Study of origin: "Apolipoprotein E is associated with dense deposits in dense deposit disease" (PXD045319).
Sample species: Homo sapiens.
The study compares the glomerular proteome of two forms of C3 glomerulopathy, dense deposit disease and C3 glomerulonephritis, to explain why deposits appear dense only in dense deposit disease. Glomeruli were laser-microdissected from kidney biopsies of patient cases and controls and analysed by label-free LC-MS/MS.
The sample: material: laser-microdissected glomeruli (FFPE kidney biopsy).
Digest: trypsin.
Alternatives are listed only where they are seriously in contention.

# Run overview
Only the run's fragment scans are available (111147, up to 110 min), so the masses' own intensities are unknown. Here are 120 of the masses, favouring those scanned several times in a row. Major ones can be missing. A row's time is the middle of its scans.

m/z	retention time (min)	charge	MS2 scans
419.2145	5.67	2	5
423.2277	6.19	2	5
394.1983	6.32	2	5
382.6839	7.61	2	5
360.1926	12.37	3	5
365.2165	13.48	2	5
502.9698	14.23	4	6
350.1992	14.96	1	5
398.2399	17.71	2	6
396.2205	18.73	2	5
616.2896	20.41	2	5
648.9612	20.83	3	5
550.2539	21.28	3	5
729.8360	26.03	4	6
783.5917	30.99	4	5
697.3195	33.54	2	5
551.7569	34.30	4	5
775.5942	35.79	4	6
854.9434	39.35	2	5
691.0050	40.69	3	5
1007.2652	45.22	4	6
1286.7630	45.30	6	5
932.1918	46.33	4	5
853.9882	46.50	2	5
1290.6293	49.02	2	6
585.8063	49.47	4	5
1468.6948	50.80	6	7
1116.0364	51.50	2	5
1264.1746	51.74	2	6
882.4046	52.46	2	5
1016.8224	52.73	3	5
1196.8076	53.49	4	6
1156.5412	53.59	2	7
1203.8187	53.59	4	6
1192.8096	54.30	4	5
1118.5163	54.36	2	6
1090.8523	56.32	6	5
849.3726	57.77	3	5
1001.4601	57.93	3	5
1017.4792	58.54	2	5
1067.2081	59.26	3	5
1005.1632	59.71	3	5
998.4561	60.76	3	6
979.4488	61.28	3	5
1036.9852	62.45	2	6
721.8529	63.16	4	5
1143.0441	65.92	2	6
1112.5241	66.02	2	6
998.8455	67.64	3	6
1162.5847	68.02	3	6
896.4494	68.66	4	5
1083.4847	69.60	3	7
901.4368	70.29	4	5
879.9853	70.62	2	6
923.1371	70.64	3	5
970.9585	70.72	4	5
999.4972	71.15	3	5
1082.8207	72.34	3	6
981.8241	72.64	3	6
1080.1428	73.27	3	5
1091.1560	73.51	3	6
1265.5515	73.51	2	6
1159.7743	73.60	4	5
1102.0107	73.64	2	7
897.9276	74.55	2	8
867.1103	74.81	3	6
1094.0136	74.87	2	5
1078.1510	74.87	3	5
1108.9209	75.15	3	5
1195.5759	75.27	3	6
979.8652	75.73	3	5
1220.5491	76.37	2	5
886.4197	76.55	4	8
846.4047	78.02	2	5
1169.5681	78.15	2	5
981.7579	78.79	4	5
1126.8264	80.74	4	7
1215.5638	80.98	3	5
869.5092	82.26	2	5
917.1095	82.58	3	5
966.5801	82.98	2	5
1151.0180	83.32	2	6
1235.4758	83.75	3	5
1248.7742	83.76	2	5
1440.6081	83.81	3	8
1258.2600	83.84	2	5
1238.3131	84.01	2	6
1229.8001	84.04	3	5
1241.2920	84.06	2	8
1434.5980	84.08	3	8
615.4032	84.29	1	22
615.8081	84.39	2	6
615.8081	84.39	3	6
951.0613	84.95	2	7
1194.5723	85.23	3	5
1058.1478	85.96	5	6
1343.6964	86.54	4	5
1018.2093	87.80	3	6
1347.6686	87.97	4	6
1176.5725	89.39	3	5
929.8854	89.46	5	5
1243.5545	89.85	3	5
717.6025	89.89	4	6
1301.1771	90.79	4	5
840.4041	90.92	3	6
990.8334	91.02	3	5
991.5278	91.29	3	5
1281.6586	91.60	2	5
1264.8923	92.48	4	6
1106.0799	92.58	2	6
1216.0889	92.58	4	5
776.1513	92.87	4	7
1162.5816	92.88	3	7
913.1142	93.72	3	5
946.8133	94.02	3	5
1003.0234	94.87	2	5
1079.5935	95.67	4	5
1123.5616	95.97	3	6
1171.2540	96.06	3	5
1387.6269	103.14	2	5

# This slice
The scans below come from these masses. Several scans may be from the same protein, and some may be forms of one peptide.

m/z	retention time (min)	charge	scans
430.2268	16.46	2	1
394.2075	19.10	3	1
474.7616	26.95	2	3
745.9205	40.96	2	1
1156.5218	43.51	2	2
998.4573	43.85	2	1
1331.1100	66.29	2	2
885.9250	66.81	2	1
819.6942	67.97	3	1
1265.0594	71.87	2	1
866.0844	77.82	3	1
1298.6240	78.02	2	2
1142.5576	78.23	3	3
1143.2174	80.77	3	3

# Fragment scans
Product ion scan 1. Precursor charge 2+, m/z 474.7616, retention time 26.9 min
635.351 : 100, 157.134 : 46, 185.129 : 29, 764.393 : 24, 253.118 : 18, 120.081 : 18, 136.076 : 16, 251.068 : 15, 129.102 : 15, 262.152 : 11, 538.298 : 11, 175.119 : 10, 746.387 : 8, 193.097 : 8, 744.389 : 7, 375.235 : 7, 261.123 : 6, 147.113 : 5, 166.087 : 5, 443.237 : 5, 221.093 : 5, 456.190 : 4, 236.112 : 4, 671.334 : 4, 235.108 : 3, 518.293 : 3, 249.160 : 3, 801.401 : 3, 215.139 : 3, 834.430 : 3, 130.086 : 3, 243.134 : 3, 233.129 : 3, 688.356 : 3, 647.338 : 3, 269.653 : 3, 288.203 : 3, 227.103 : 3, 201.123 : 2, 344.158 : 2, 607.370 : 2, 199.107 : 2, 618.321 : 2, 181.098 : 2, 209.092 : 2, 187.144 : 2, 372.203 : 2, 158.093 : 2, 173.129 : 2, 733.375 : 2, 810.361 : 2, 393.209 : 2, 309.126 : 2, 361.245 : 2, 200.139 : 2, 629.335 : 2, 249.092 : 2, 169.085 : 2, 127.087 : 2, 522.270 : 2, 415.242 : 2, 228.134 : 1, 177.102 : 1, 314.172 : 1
Possible peptides:
#1 ALEPYISR [secure]
Explained peaks: 136.076 [Imm-Y], 157.134 [a2], 158.093 [y1-NH3], 173.129 [int IS-CO], 175.119 [y1], 185.129 [b2], 199.107 [int EP-CO], 201.123 [int IS], 209.092 [int EP-H2O], 215.139 [int LE-CO], 227.103 [int EP], 233.129 [int PY-CO], 243.134 [int LE], 261.123 [int PY], 262.152 [y2], 269.653 [y4^2], 314.172 [b3], 375.235 [y3], 393.209 [b4-H2O], 538.298 [y4], 618.321 [y5-NH3], 635.351 [y5], 746.387 [y6-H2O], 764.393 [y6]

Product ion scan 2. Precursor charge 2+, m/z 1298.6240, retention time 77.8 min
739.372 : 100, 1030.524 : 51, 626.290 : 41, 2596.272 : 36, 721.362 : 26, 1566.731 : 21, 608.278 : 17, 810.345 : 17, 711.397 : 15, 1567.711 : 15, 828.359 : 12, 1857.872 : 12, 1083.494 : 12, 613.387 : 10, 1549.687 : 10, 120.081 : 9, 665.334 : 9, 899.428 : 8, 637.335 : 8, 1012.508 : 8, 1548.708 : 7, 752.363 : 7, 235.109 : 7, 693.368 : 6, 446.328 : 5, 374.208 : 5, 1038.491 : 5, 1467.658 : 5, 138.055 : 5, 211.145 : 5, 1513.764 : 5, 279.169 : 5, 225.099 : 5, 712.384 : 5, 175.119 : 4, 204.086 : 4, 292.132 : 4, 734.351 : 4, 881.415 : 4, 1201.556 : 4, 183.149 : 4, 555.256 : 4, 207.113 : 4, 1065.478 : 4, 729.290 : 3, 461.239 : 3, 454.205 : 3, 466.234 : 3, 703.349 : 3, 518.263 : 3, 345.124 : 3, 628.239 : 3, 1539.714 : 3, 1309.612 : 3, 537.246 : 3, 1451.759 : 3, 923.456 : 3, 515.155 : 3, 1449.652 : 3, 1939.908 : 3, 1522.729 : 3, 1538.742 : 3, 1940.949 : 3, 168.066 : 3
Possible peptides:
#1 HSQTTAIPSC[Carbamidomethyl]PEGTVPLYSGFSFL [probable]
Explained peaks: 120.081 [Imm-F], 183.149 [int IP-CO], 207.113 [int FS-CO], 211.145 [int IP], 225.099 [b2], 235.109 [int FS], 279.169 [y2], 292.132 [int SGF], 345.124 [int PSC[Carbamidomethyl]], 374.208 [int PLY], 454.205 [b4], 461.239 [int PLYS], 518.263 [int PLYSG], 537.246 [b5-H2O], 555.256 [b5], 608.278 [b6-H2O], 626.290 [b6], 628.239 [int PSC[Carbamidomethyl]PEG], 665.334 [int PLYSGF], 721.362 [b7-H2O], 739.372 [b7], 923.456 [b9], 1012.508 [y9-H2O], 1030.524 [y9], 1065.478 [b10-H2O], 1083.494 [b10], 1449.652 [b14-H2O], 1467.658 [b14], 1513.764 [y14], 1548.708 [b15-H2O], 1549.687 [b15-NH3], 1566.731 [b15], 1857.872 [y17], 1939.908 [b18]

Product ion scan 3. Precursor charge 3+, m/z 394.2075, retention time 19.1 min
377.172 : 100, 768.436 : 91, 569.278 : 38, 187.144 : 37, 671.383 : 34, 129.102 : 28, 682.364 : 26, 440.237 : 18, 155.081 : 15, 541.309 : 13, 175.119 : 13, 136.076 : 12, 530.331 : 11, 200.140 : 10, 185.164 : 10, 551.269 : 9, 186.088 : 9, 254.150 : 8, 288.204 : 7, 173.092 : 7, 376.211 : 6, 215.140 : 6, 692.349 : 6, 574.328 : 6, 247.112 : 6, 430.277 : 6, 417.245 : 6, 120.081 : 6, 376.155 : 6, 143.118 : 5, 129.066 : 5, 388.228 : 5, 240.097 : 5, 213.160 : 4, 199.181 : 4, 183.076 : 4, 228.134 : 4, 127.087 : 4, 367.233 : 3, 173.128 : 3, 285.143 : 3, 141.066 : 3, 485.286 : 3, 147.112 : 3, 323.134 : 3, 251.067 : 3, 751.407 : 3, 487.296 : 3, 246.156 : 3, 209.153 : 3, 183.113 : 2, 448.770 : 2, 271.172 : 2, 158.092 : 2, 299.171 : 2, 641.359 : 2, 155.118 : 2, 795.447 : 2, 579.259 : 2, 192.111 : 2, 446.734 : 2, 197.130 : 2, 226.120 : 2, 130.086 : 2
Possible peptides:
#1 EAANLLEGHAR [secure]
Explained peaks: 158.092 [y1-NH3], 173.092 [a2], 175.119 [y1], 183.076 [b2-H2O], 192.111 [y3^2], 246.156 [y2], 285.143 [y5^2], 440.237 [y4], 446.734 [y8-NH3^2], 551.269 [y5-H2O], 569.278 [y5], 682.364 [y6], 795.447 [y7]

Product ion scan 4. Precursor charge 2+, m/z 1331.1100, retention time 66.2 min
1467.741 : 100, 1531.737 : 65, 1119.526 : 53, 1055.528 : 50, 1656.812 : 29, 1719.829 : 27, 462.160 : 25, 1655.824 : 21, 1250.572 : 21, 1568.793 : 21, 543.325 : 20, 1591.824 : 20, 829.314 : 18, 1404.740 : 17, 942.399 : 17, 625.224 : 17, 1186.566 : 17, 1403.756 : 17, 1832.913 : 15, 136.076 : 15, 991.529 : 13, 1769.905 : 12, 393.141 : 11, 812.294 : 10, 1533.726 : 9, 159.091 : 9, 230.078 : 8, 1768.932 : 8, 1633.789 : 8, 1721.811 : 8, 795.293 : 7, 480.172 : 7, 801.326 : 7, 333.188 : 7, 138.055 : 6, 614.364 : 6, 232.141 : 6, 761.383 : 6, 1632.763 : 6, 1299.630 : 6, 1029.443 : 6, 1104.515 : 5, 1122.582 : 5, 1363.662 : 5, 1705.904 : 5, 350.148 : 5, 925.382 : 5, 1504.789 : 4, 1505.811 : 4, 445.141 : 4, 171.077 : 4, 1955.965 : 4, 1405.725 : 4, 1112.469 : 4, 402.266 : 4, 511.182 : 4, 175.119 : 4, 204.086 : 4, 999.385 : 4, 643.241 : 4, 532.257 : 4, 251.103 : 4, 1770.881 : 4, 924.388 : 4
Possible peptides:
#1 NDYSYWLSTPALMPM[Oxidation]NM[Oxidation]APITGR [secure]
Explained peaks: 136.076 [Imm-Y], 159.091 [Imm-W], 175.119 [y1], 230.078 [b2], 232.141 [y2], 251.103 [int YS], 333.188 [y3], 350.148 [int YW], 393.141 [b3], 462.160 [b4-H2O], 480.172 [b4], 543.325 [y5], 614.364 [y6], 625.224 [b5-H2O], 643.241 [b5], 801.326 [a6], 812.294 [b6-NH3], 829.314 [b6], 924.388 [b7-H2O], 925.382 [b7-NH3], 942.399 [b7], 1029.443 [b8], 1055.528 [y10-CH4SO], 1112.469 [b9-H2O], 1119.526 [y10], 1186.566 [y11-CH4SO], 1250.572 [y11], 1363.662 [y12], 1467.741 [y14-CH4SO], 1531.737 [y14], 1568.793 [y15-CH4SO], 1655.824 [y16-CH4SO], 1719.829 [y16], 1832.913 [y17]

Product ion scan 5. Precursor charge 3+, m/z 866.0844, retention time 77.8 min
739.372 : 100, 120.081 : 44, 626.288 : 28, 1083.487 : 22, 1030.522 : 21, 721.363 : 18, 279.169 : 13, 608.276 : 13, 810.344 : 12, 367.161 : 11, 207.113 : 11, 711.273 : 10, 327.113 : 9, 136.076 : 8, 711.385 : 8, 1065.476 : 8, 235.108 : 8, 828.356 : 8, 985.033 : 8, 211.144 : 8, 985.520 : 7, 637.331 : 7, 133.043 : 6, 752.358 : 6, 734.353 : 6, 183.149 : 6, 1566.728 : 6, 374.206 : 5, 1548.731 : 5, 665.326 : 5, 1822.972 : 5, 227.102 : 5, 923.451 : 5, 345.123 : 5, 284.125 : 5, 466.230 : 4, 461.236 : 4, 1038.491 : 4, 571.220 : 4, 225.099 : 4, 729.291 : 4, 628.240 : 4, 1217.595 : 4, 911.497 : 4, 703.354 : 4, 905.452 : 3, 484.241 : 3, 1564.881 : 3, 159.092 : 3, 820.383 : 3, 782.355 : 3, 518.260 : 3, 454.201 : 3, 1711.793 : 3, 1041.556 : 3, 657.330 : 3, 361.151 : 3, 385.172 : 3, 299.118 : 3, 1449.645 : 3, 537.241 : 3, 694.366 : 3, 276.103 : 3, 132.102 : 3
The same neutral mass as scan 2, at another charge and at about the same time. Recurring here: that scan's b4, b6, b7, b9, b10, b15, y2 and y9.
Possible peptides:
#1 HSQTTAIPSC[Carbamidomethyl]PEGTVPLYSGFSFL [probable]
Explained peaks: 120.081 [Imm-F], 132.102 [y1], 133.043 [Imm-C(cam)], 136.076 [Imm-Y], 183.149 [int IP-CO], 207.113 [int FS-CO], 211.144 [int IP], 225.099 [b2], 227.102 [int PE], 235.108 [int FS], 279.169 [y2], 284.125 [int PEG], 327.113 [int PSC[Carbamidomethyl]-H2O], 345.123 [int PSC[Carbamidomethyl]], 374.206 [int PLY], 385.172 [int PEGT], 454.201 [b4], 461.236 [int PLYS], 484.241 [int PEGTV], 518.260 [int PLYSG], 537.241 [b5-H2O], 571.220 [int PSC[Carbamidomethyl]PE], 608.276 [b6-H2O], 626.288 [b6], 628.240 [int PSC[Carbamidomethyl]PEG], 657.330 [y6], 665.326 [int PLYSGF], 721.363 [b7-H2O], 739.372 [b7], 820.383 [y7], 905.452 [b9-H2O], 923.451 [b9], 1030.522 [y9], 1065.476 [b10-H2O], 1083.487 [b10], 1449.645 [b14-H2O], 1566.728 [b15]

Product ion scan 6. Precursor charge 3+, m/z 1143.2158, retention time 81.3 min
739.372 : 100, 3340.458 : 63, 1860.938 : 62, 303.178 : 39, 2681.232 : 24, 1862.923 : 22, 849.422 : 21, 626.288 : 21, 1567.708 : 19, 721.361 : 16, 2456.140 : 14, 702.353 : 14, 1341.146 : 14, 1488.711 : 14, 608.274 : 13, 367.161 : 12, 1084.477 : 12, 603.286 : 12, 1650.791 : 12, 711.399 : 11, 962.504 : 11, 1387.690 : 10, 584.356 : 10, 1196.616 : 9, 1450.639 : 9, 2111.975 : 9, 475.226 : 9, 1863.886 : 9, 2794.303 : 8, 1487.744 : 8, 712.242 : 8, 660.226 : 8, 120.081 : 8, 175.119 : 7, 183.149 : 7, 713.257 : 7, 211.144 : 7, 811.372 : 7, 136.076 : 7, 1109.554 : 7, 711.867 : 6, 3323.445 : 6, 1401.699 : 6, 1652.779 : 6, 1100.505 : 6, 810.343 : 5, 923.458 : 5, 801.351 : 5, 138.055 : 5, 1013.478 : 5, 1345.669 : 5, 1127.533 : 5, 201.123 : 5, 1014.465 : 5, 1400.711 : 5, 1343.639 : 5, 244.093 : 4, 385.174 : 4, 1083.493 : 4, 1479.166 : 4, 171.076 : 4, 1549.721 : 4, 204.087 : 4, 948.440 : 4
Possible peptides: no reliable match

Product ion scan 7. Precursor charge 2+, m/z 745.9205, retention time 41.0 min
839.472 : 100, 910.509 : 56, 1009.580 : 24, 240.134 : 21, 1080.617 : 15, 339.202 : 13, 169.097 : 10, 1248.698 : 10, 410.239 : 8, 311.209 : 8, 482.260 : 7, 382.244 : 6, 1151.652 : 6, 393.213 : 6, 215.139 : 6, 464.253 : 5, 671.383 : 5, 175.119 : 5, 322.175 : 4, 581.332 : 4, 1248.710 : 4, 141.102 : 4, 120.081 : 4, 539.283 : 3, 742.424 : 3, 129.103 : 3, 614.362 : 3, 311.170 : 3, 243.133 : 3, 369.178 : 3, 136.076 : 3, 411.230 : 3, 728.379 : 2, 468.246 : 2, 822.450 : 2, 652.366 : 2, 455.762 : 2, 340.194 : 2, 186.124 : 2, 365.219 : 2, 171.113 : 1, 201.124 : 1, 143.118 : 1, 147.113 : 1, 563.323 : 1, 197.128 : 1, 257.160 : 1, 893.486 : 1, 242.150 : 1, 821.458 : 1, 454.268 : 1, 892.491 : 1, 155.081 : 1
Possible peptides:
#1 ELPAAVAPAGPASLAR [secure]
Explained peaks: 141.102 [int PA-CO], 143.118 [int AV-CO], 155.081 [int GP], 169.097 [int PA], 171.113 [int AV], 175.119 [y1], 201.124 [int SL], 215.139 [a2], 240.134 [int PAA], 242.150 [int AAV], 243.133 [b2], 322.175 [b3-H2O], 339.202 [int PAAV], 393.213 [b4-H2O], 410.239 [int PAAVA], 454.268 [a5], 455.762 [y10^2], 464.253 [b5-H2O], 482.260 [b5], 563.323 [b6-H2O], 581.332 [b6], 614.362 [y6], 652.366 [b7], 671.383 [y7], 742.424 [y8], 821.458 [y9-H2O], 822.450 [y9-NH3], 839.472 [y9], 892.491 [y10-H2O], 893.486 [y10-NH3], 910.509 [y10], 1009.580 [y11], 1080.617 [y12], 1151.652 [y13], 1248.710 [y14]

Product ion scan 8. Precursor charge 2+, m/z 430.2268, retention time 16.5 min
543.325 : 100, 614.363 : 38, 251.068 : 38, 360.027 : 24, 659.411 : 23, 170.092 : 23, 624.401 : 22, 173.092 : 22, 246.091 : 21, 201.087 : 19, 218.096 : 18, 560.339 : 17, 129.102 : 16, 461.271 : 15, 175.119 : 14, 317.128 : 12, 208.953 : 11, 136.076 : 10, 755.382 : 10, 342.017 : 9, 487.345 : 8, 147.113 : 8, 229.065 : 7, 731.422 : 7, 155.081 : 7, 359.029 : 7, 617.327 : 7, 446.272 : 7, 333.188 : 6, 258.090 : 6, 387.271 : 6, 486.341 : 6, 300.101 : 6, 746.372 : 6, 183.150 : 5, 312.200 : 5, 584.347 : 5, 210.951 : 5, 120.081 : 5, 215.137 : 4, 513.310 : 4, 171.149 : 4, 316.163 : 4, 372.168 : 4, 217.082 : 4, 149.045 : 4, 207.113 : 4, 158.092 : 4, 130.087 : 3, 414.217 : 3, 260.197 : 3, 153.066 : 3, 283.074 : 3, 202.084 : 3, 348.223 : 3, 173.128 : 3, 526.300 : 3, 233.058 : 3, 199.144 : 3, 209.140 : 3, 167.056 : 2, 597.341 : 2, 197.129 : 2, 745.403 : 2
Relative to scan 4, the neutral mass is about 1801.77 Da lighter. The peaks in common include that scan's y1, y3, y5 and y6.
Possible peptides:
#1 NMAPITGR [secure]
Explained peaks: 158.092 [y1-NH3], 175.119 [y1], 218.096 [a2], 229.065 [b2-NH3], 246.091 [b2], 300.101 [b3-NH3], 316.163 [y3-NH3], 317.128 [b3], 333.188 [y3], 446.272 [y4], 526.300 [y5-NH3], 543.325 [y5], 597.341 [y6-NH3], 614.363 [y6], 745.403 [y7]

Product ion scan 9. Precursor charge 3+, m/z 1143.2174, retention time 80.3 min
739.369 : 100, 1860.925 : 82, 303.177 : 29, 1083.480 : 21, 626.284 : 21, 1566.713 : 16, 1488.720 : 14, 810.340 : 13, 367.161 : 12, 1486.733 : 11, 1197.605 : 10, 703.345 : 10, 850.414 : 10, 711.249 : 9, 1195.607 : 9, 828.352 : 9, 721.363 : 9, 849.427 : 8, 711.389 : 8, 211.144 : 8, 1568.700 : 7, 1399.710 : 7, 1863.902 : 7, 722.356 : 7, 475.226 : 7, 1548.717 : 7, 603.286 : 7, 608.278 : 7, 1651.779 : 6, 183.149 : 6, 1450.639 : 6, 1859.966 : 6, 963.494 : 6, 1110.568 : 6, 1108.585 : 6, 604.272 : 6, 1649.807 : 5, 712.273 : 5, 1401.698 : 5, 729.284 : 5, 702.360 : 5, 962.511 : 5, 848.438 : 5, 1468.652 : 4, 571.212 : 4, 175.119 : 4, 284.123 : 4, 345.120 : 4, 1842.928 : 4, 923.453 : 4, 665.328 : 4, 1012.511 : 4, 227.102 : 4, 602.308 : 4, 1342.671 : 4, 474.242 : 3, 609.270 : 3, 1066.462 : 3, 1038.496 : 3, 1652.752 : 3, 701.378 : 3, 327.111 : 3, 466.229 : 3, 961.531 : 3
Relative to scan 2, the neutral mass is about 831.40 Da heavier. Recurring here: that scan's b6, b7, b9, b10 and b15. Moved by the same mass: scan 2's y2 to 1110.568 (y9 here).
Possible peptides:
#1 HSQTTAIPSC[Carbamidomethyl]PEGTVPLYSGFSFLFVQ[Deamidated]GN[Deamidated]QR [probable]
Explained peaks: 175.119 [y1], 183.149 [int IP-CO], 211.144 [int IP], 227.102 [int PE], 284.123 [int PEG], 303.177 [y2], 475.226 [y4], 604.272 [y5], 608.278 [b6-H2O], 609.270 [b6-NH3], 626.284 [b6], 665.328 [int PLYSGF], 703.345 [y6], 721.363 [b7-H2O], 722.356 [b7-NH3], 739.369 [b7], 850.414 [y7], 923.453 [b9], 963.494 [y8], 1066.462 [b10-NH3], 1083.480 [b10], 1110.568 [y9], 1197.605 [y10], 1401.698 [y12], 1450.639 [b14-NH3], 1488.720 [y13], 1548.717 [b15-H2O], 1566.713 [b15], 1651.779 [y14]

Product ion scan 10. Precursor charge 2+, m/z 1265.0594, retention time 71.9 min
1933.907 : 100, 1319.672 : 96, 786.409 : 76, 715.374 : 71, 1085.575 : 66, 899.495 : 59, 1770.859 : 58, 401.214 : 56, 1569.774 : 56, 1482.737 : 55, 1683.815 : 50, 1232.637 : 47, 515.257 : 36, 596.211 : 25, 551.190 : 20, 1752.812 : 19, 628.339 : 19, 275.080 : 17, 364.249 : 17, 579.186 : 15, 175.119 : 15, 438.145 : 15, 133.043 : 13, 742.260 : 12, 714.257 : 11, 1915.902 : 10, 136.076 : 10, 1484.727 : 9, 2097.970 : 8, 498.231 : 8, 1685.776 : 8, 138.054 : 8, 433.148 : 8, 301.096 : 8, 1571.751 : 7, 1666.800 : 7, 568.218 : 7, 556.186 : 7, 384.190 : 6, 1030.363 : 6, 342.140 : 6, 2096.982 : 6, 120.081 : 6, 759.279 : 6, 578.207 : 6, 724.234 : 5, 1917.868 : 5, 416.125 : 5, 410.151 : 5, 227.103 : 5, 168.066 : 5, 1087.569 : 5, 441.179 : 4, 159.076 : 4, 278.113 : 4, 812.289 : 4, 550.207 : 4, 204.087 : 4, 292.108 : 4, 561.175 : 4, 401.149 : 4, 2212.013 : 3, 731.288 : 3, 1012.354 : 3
Possible peptides:
#1 GTC[Carbamidomethyl]NYYSNSYSFWLASLNPER [secure]
Explained peaks: 120.081 [Imm-F], 133.043 [Imm-C(cam)], 136.076 [Imm-Y], 159.076 [b2], 175.119 [y1], 227.103 [int PE], 275.080 [int C[Carbamidomethyl]N], 278.113 [int NY], 301.096 [b3-H2O], 384.190 [y3-NH3], 401.214 [y3], 416.125 [b4-NH3], 433.148 [b4], 438.145 [int C[Carbamidomethyl]NY], 441.179 [int NYY], 498.231 [y4-NH3], 515.257 [y4], 568.218 [a5], 578.207 [b5-H2O], 579.186 [b5-NH3], 596.211 [b5], 628.339 [y5], 715.374 [y6], 759.279 [b6], 786.409 [y7], 899.495 [y8], 1030.363 [b9-NH3], 1085.575 [y9], 1232.637 [y10], 1319.672 [y11], 1482.737 [y12], 1569.774 [y13], 1666.800 [y14-NH3], 1683.815 [y14], 1770.859 [y15], 1915.902 [y16-H2O], 1933.907 [y16], 2096.982 [y17], 2097.970 [y17+i]

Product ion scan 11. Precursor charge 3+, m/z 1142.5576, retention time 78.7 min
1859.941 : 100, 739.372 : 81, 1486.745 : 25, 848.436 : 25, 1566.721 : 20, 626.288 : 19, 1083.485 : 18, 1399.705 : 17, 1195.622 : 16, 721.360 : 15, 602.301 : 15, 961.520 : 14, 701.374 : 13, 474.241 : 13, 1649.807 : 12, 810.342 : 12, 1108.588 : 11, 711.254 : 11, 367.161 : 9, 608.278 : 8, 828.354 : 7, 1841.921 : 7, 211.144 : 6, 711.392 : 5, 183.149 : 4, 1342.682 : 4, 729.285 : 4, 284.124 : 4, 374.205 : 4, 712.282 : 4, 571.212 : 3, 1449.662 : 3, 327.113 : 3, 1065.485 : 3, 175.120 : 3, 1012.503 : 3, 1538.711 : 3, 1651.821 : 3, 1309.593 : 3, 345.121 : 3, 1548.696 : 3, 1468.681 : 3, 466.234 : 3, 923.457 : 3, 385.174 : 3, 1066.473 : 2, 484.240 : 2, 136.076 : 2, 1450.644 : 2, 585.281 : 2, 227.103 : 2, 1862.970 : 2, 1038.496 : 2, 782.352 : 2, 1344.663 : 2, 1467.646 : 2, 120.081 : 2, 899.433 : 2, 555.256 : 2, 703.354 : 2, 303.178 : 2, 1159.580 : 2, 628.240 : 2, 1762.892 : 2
Relative to scan 9, the neutral mass is about 1.98 Da lighter. The peaks in common include that scan's b6, b7, b9, b10, b15, y1 and y2. Shifted by that mass: that scan's y5 to 602.301, y6 to 701.374, y7 to 848.436, y8 to 961.520, y9 to 1108.588.
Possible peptides:
#1 HSQTTAIPSC[Carbamidomethyl]PEGTVPLYSGFSFLFVQGNQR [secure]
Explained peaks: 120.081 [Imm-F], 136.076 [Imm-Y], 175.120 [y1], 183.149 [int IP-CO], 211.144 [int IP], 227.103 [int PE], 284.124 [int PEG], 303.178 [y2], 327.113 [int PSC[Carbamidomethyl]-H2O], 345.121 [int PSC[Carbamidomethyl]], 374.205 [int PLY], 385.174 [int PEGT], 474.241 [y4], 484.240 [int PEGTV], 555.256 [b5], 602.301 [y5], 608.278 [b6-H2O], 626.288 [b6], 628.240 [int PSC[Carbamidomethyl]PEG], 701.374 [y6], 721.360 [b7-H2O], 739.372 [b7], 848.436 [y7], 923.457 [b9], 961.520 [y8], 1065.485 [b10-H2O], 1066.473 [b10-NH3], 1083.485 [b10], 1108.588 [y9], 1195.622 [y10], 1309.593 [b12], 1342.682 [y11], 1399.705 [y12], 1467.646 [b14], 1486.745 [y13], 1548.696 [b15-H2O], 1566.721 [b15], 1649.807 [y14], 1762.892 [y15], 1841.921 [y16-H2O], 1859.941 [y16]

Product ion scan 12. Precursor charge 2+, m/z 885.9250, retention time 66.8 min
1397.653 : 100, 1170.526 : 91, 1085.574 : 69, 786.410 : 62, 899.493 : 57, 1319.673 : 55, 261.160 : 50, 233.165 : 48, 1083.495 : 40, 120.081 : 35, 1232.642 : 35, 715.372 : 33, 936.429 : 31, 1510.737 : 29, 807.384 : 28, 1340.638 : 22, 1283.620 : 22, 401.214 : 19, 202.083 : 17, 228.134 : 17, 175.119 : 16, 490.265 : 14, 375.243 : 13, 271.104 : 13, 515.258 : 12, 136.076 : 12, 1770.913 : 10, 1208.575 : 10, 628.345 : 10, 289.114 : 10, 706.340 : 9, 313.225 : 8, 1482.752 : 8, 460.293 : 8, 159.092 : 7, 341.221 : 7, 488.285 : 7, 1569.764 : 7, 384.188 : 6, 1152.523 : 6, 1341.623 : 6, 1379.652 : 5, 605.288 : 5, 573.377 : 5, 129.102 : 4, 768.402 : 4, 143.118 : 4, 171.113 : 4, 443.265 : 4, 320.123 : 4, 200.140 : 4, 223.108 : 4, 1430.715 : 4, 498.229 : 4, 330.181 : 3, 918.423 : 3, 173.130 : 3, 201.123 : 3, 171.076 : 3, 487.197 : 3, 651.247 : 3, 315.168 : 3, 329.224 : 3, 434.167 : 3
Against scan 10, this peptide measures about 758.27 Da lighter. Shared peaks include scan 10's y5, y6, y7, y8, y9, y10, y11 and y13.
Possible peptides:
#1 SNSYSFWLASLNPER [secure]
Explained peaks: 120.081 [Imm-F], 136.076 [Imm-Y], 159.092 [Imm-W], 173.130 [int SL-CO], 175.119 [y1], 200.140 [int LN-CO], 201.123 [int SL], 202.083 [b2], 228.134 [int LN], 271.104 [b3-H2O], 289.114 [b3], 315.168 [int SLN], 384.188 [y3-NH3], 401.214 [y3], 434.167 [b4-H2O], 498.229 [y4-NH3], 515.258 [y4], 628.345 [y5], 715.372 [y6], 768.402 [y7-H2O], 786.410 [y7], 899.493 [y8], 1085.574 [y9], 1232.642 [y10], 1319.673 [y11], 1569.764 [y13]

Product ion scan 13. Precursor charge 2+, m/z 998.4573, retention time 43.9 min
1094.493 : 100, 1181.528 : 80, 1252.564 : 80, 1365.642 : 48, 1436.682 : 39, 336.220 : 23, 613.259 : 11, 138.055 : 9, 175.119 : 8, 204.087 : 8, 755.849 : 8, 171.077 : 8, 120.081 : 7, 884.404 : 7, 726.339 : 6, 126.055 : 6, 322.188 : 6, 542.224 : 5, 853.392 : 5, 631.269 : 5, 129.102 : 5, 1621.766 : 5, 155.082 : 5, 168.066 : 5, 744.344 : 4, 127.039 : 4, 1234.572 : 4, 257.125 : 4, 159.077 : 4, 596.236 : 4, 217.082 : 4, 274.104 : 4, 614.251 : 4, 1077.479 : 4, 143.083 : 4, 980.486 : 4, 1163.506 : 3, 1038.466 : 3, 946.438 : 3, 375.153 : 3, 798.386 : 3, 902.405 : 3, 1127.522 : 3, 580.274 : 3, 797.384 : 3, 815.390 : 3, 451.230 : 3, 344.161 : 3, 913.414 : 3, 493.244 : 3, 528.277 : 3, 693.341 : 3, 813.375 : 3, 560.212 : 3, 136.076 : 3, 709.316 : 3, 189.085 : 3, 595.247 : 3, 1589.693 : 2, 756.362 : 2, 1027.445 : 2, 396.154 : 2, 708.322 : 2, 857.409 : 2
Possible peptides:
#1 SEGTGQALASPGSC[Carbamidomethyl]LEEFR [secure]
Explained peaks: 120.081 [Imm-F], 155.082 [int PG], 159.077 [int GT], 175.119 [y1], 189.085 [a2], 217.082 [b2], 257.125 [int GQA], 274.104 [b3], 322.188 [y2], 375.153 [b4], 451.230 [y3], 542.224 [b6-H2O], 580.274 [y4], 613.259 [b7-H2O], 631.269 [b7], 726.339 [b8-H2O], 797.384 [b9-H2O], 815.390 [b9], 853.392 [y6], 884.404 [b10-H2O], 946.438 [y18-NH3^2], 1094.493 [y9], 1163.506 [y10-H2O], 1181.528 [y10], 1252.564 [y11], 1365.642 [y12], 1436.682 [y13], 1621.766 [y15]

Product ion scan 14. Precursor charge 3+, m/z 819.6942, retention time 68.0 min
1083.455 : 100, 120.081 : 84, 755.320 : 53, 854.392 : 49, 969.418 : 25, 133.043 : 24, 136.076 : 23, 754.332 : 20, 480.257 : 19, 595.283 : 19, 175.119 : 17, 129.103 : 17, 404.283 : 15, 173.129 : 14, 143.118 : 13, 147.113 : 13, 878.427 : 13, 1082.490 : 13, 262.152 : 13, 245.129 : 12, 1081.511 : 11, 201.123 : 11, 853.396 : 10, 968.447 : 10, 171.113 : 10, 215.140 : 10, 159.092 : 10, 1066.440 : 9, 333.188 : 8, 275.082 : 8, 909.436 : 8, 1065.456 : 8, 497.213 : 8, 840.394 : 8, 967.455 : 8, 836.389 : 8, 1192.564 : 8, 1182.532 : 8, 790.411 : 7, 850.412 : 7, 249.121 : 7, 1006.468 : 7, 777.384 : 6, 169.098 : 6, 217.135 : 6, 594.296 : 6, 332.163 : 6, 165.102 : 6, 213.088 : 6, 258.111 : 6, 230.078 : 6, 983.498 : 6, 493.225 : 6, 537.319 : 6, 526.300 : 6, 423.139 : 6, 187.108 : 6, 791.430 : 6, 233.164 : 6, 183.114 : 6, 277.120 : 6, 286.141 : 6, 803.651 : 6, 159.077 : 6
Possible peptides:
#1 FTTM[Oxidation]PFLFC[Carbamidomethyl]NVNDVC[Carbamidomethyl]N[Deamidated]FASR [probable]
#2 FTTMP[Oxidation]FLFC[Carbamidomethyl]NVNDVC[Carbamidomethyl]N[Deamidated]FASR [outside chance]
Explained peaks for the first candidate: 120.081 [Imm-F], 133.043 [Imm-C(cam)], 159.077 [int AS], 175.119 [y1], 230.078 [int ND], 245.129 [y2-NH3], 249.121 [b2], 262.152 [y2], 275.082 [int C[Carbamidomethyl]N], 332.163 [b3-H2O], 333.188 [y3], 480.257 [y4], 497.213 [b4], 595.283 [y5], 755.320 [y6], 790.411 [b7-CH4SO], 836.389 [b7-H2O], 854.392 [y7], 969.418 [y8], 1065.456 [y9-H2O], 1066.440 [y9-NH3], 1083.455 [y9], 1182.532 [y10]

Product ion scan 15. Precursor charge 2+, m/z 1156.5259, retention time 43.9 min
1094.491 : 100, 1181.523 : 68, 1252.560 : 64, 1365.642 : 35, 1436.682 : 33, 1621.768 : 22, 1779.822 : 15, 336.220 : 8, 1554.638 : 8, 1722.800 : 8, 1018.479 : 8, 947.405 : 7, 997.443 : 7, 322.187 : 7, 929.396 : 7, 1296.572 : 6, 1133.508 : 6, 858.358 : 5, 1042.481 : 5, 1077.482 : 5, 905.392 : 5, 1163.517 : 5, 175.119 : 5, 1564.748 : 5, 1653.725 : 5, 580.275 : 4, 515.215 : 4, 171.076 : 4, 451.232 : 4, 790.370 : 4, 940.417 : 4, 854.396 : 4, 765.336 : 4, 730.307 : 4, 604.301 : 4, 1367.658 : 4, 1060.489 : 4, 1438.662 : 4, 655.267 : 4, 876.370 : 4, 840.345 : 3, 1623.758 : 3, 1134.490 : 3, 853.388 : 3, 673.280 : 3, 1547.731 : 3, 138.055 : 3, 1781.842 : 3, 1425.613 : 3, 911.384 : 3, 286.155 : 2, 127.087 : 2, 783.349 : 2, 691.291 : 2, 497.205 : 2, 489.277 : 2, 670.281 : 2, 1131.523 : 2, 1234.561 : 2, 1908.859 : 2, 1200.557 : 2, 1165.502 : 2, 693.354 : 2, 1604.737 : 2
Relative to scan 13, this peptide measures about 316.14 Da heavier. Shared peaks include scan 13's y4, y6, y9, y10, y11, y12, y13 and y15. Shifted by that mass: that scan's b4 to 691.291 (b8 here), b7 to 947.405 (b11 here), b9 to 1131.523 (b13 here).
Possible peptides:
#1 TSAGSEGTGQALASPGSC[Carbamidomethyl]LEEFR [secure]
Explained peaks: 171.076 [b2-H2O], 175.119 [y1], 322.187 [y2], 451.232 [y3], 515.215 [b6-H2O], 580.275 [y4], 673.280 [b8-H2O], 691.291 [b8], 693.354 [y5], 730.307 [b9-H2O], 853.388 [y6], 858.358 [b10-H2O], 876.370 [b10], 929.396 [b11-H2O], 940.417 [y7], 947.405 [b11], 997.443 [y8], 1042.481 [b12-H2O], 1060.489 [b12], 1094.491 [y9], 1131.523 [b13], 1163.517 [y10-H2O], 1181.523 [y10], 1200.557 [b14-H2O], 1234.561 [y11-H2O], 1252.560 [y11], 1365.642 [y12], 1436.682 [y13], 1547.731 [y14-NH3], 1564.748 [y14], 1604.737 [y15-NH3], 1621.768 [y15], 1722.800 [y16], 1779.822 [y17], 1908.859 [y18]

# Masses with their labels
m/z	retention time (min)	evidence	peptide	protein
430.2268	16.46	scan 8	NMAPITGR	COL4A3
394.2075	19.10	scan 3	EAANLLEGHAR	GOLIM4
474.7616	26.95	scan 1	ALEPYISR	COL4A3
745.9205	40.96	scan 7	ELPAAVAPAGPASLAR	PGLS
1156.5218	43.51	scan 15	TSAGSEGTGQALASPGSC[Carbamidomethyl]LEEFR	COL4A3
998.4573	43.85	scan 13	SEGTGQALASPGSC[Carbamidomethyl]LEEFR	COL4A3
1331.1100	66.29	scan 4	NDYSYWLSTPALMPM[Oxidation]NM[Oxidation]APITGR	COL4A3
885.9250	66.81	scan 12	SNSYSFWLASLNPER	COL4A3
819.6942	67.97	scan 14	FTTM[Oxidation]PFLFC[Carbamidomethyl]NVNDVC[Carbamidomethyl]N[Deamidated]FASR (site uncertain)	COL4A3
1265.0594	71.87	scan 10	GTC[Carbamidomethyl]NYYSNSYSFWLASLNPER	COL4A3
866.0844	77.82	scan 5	HSQTTAIPSC[Carbamidomethyl]PEGTVPLYSGFSFL	COL4A3
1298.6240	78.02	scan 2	HSQTTAIPSC[Carbamidomethyl]PEGTVPLYSGFSFL	COL4A3
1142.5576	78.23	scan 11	HSQTTAIPSC[Carbamidomethyl]PEGTVPLYSGFSFLFVQGNQR	COL4A3
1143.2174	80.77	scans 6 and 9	HSQTTAIPSC[Carbamidomethyl]PEGTVPLYSGFSFLFVQ[Deamidated]GN[Deamidated]QR	COL4A3

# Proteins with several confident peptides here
- Scans 1, 2, 4, 5, 8, 9, 10, 11, 12, 13, 14 and 15: 10 peptides of Collagen alpha-3(IV) chain (COL4A3, Q01955). These scans cover residues 1451-1481, 1497-1547, 1587-1609 and 1620-1640 of its 1670 residues.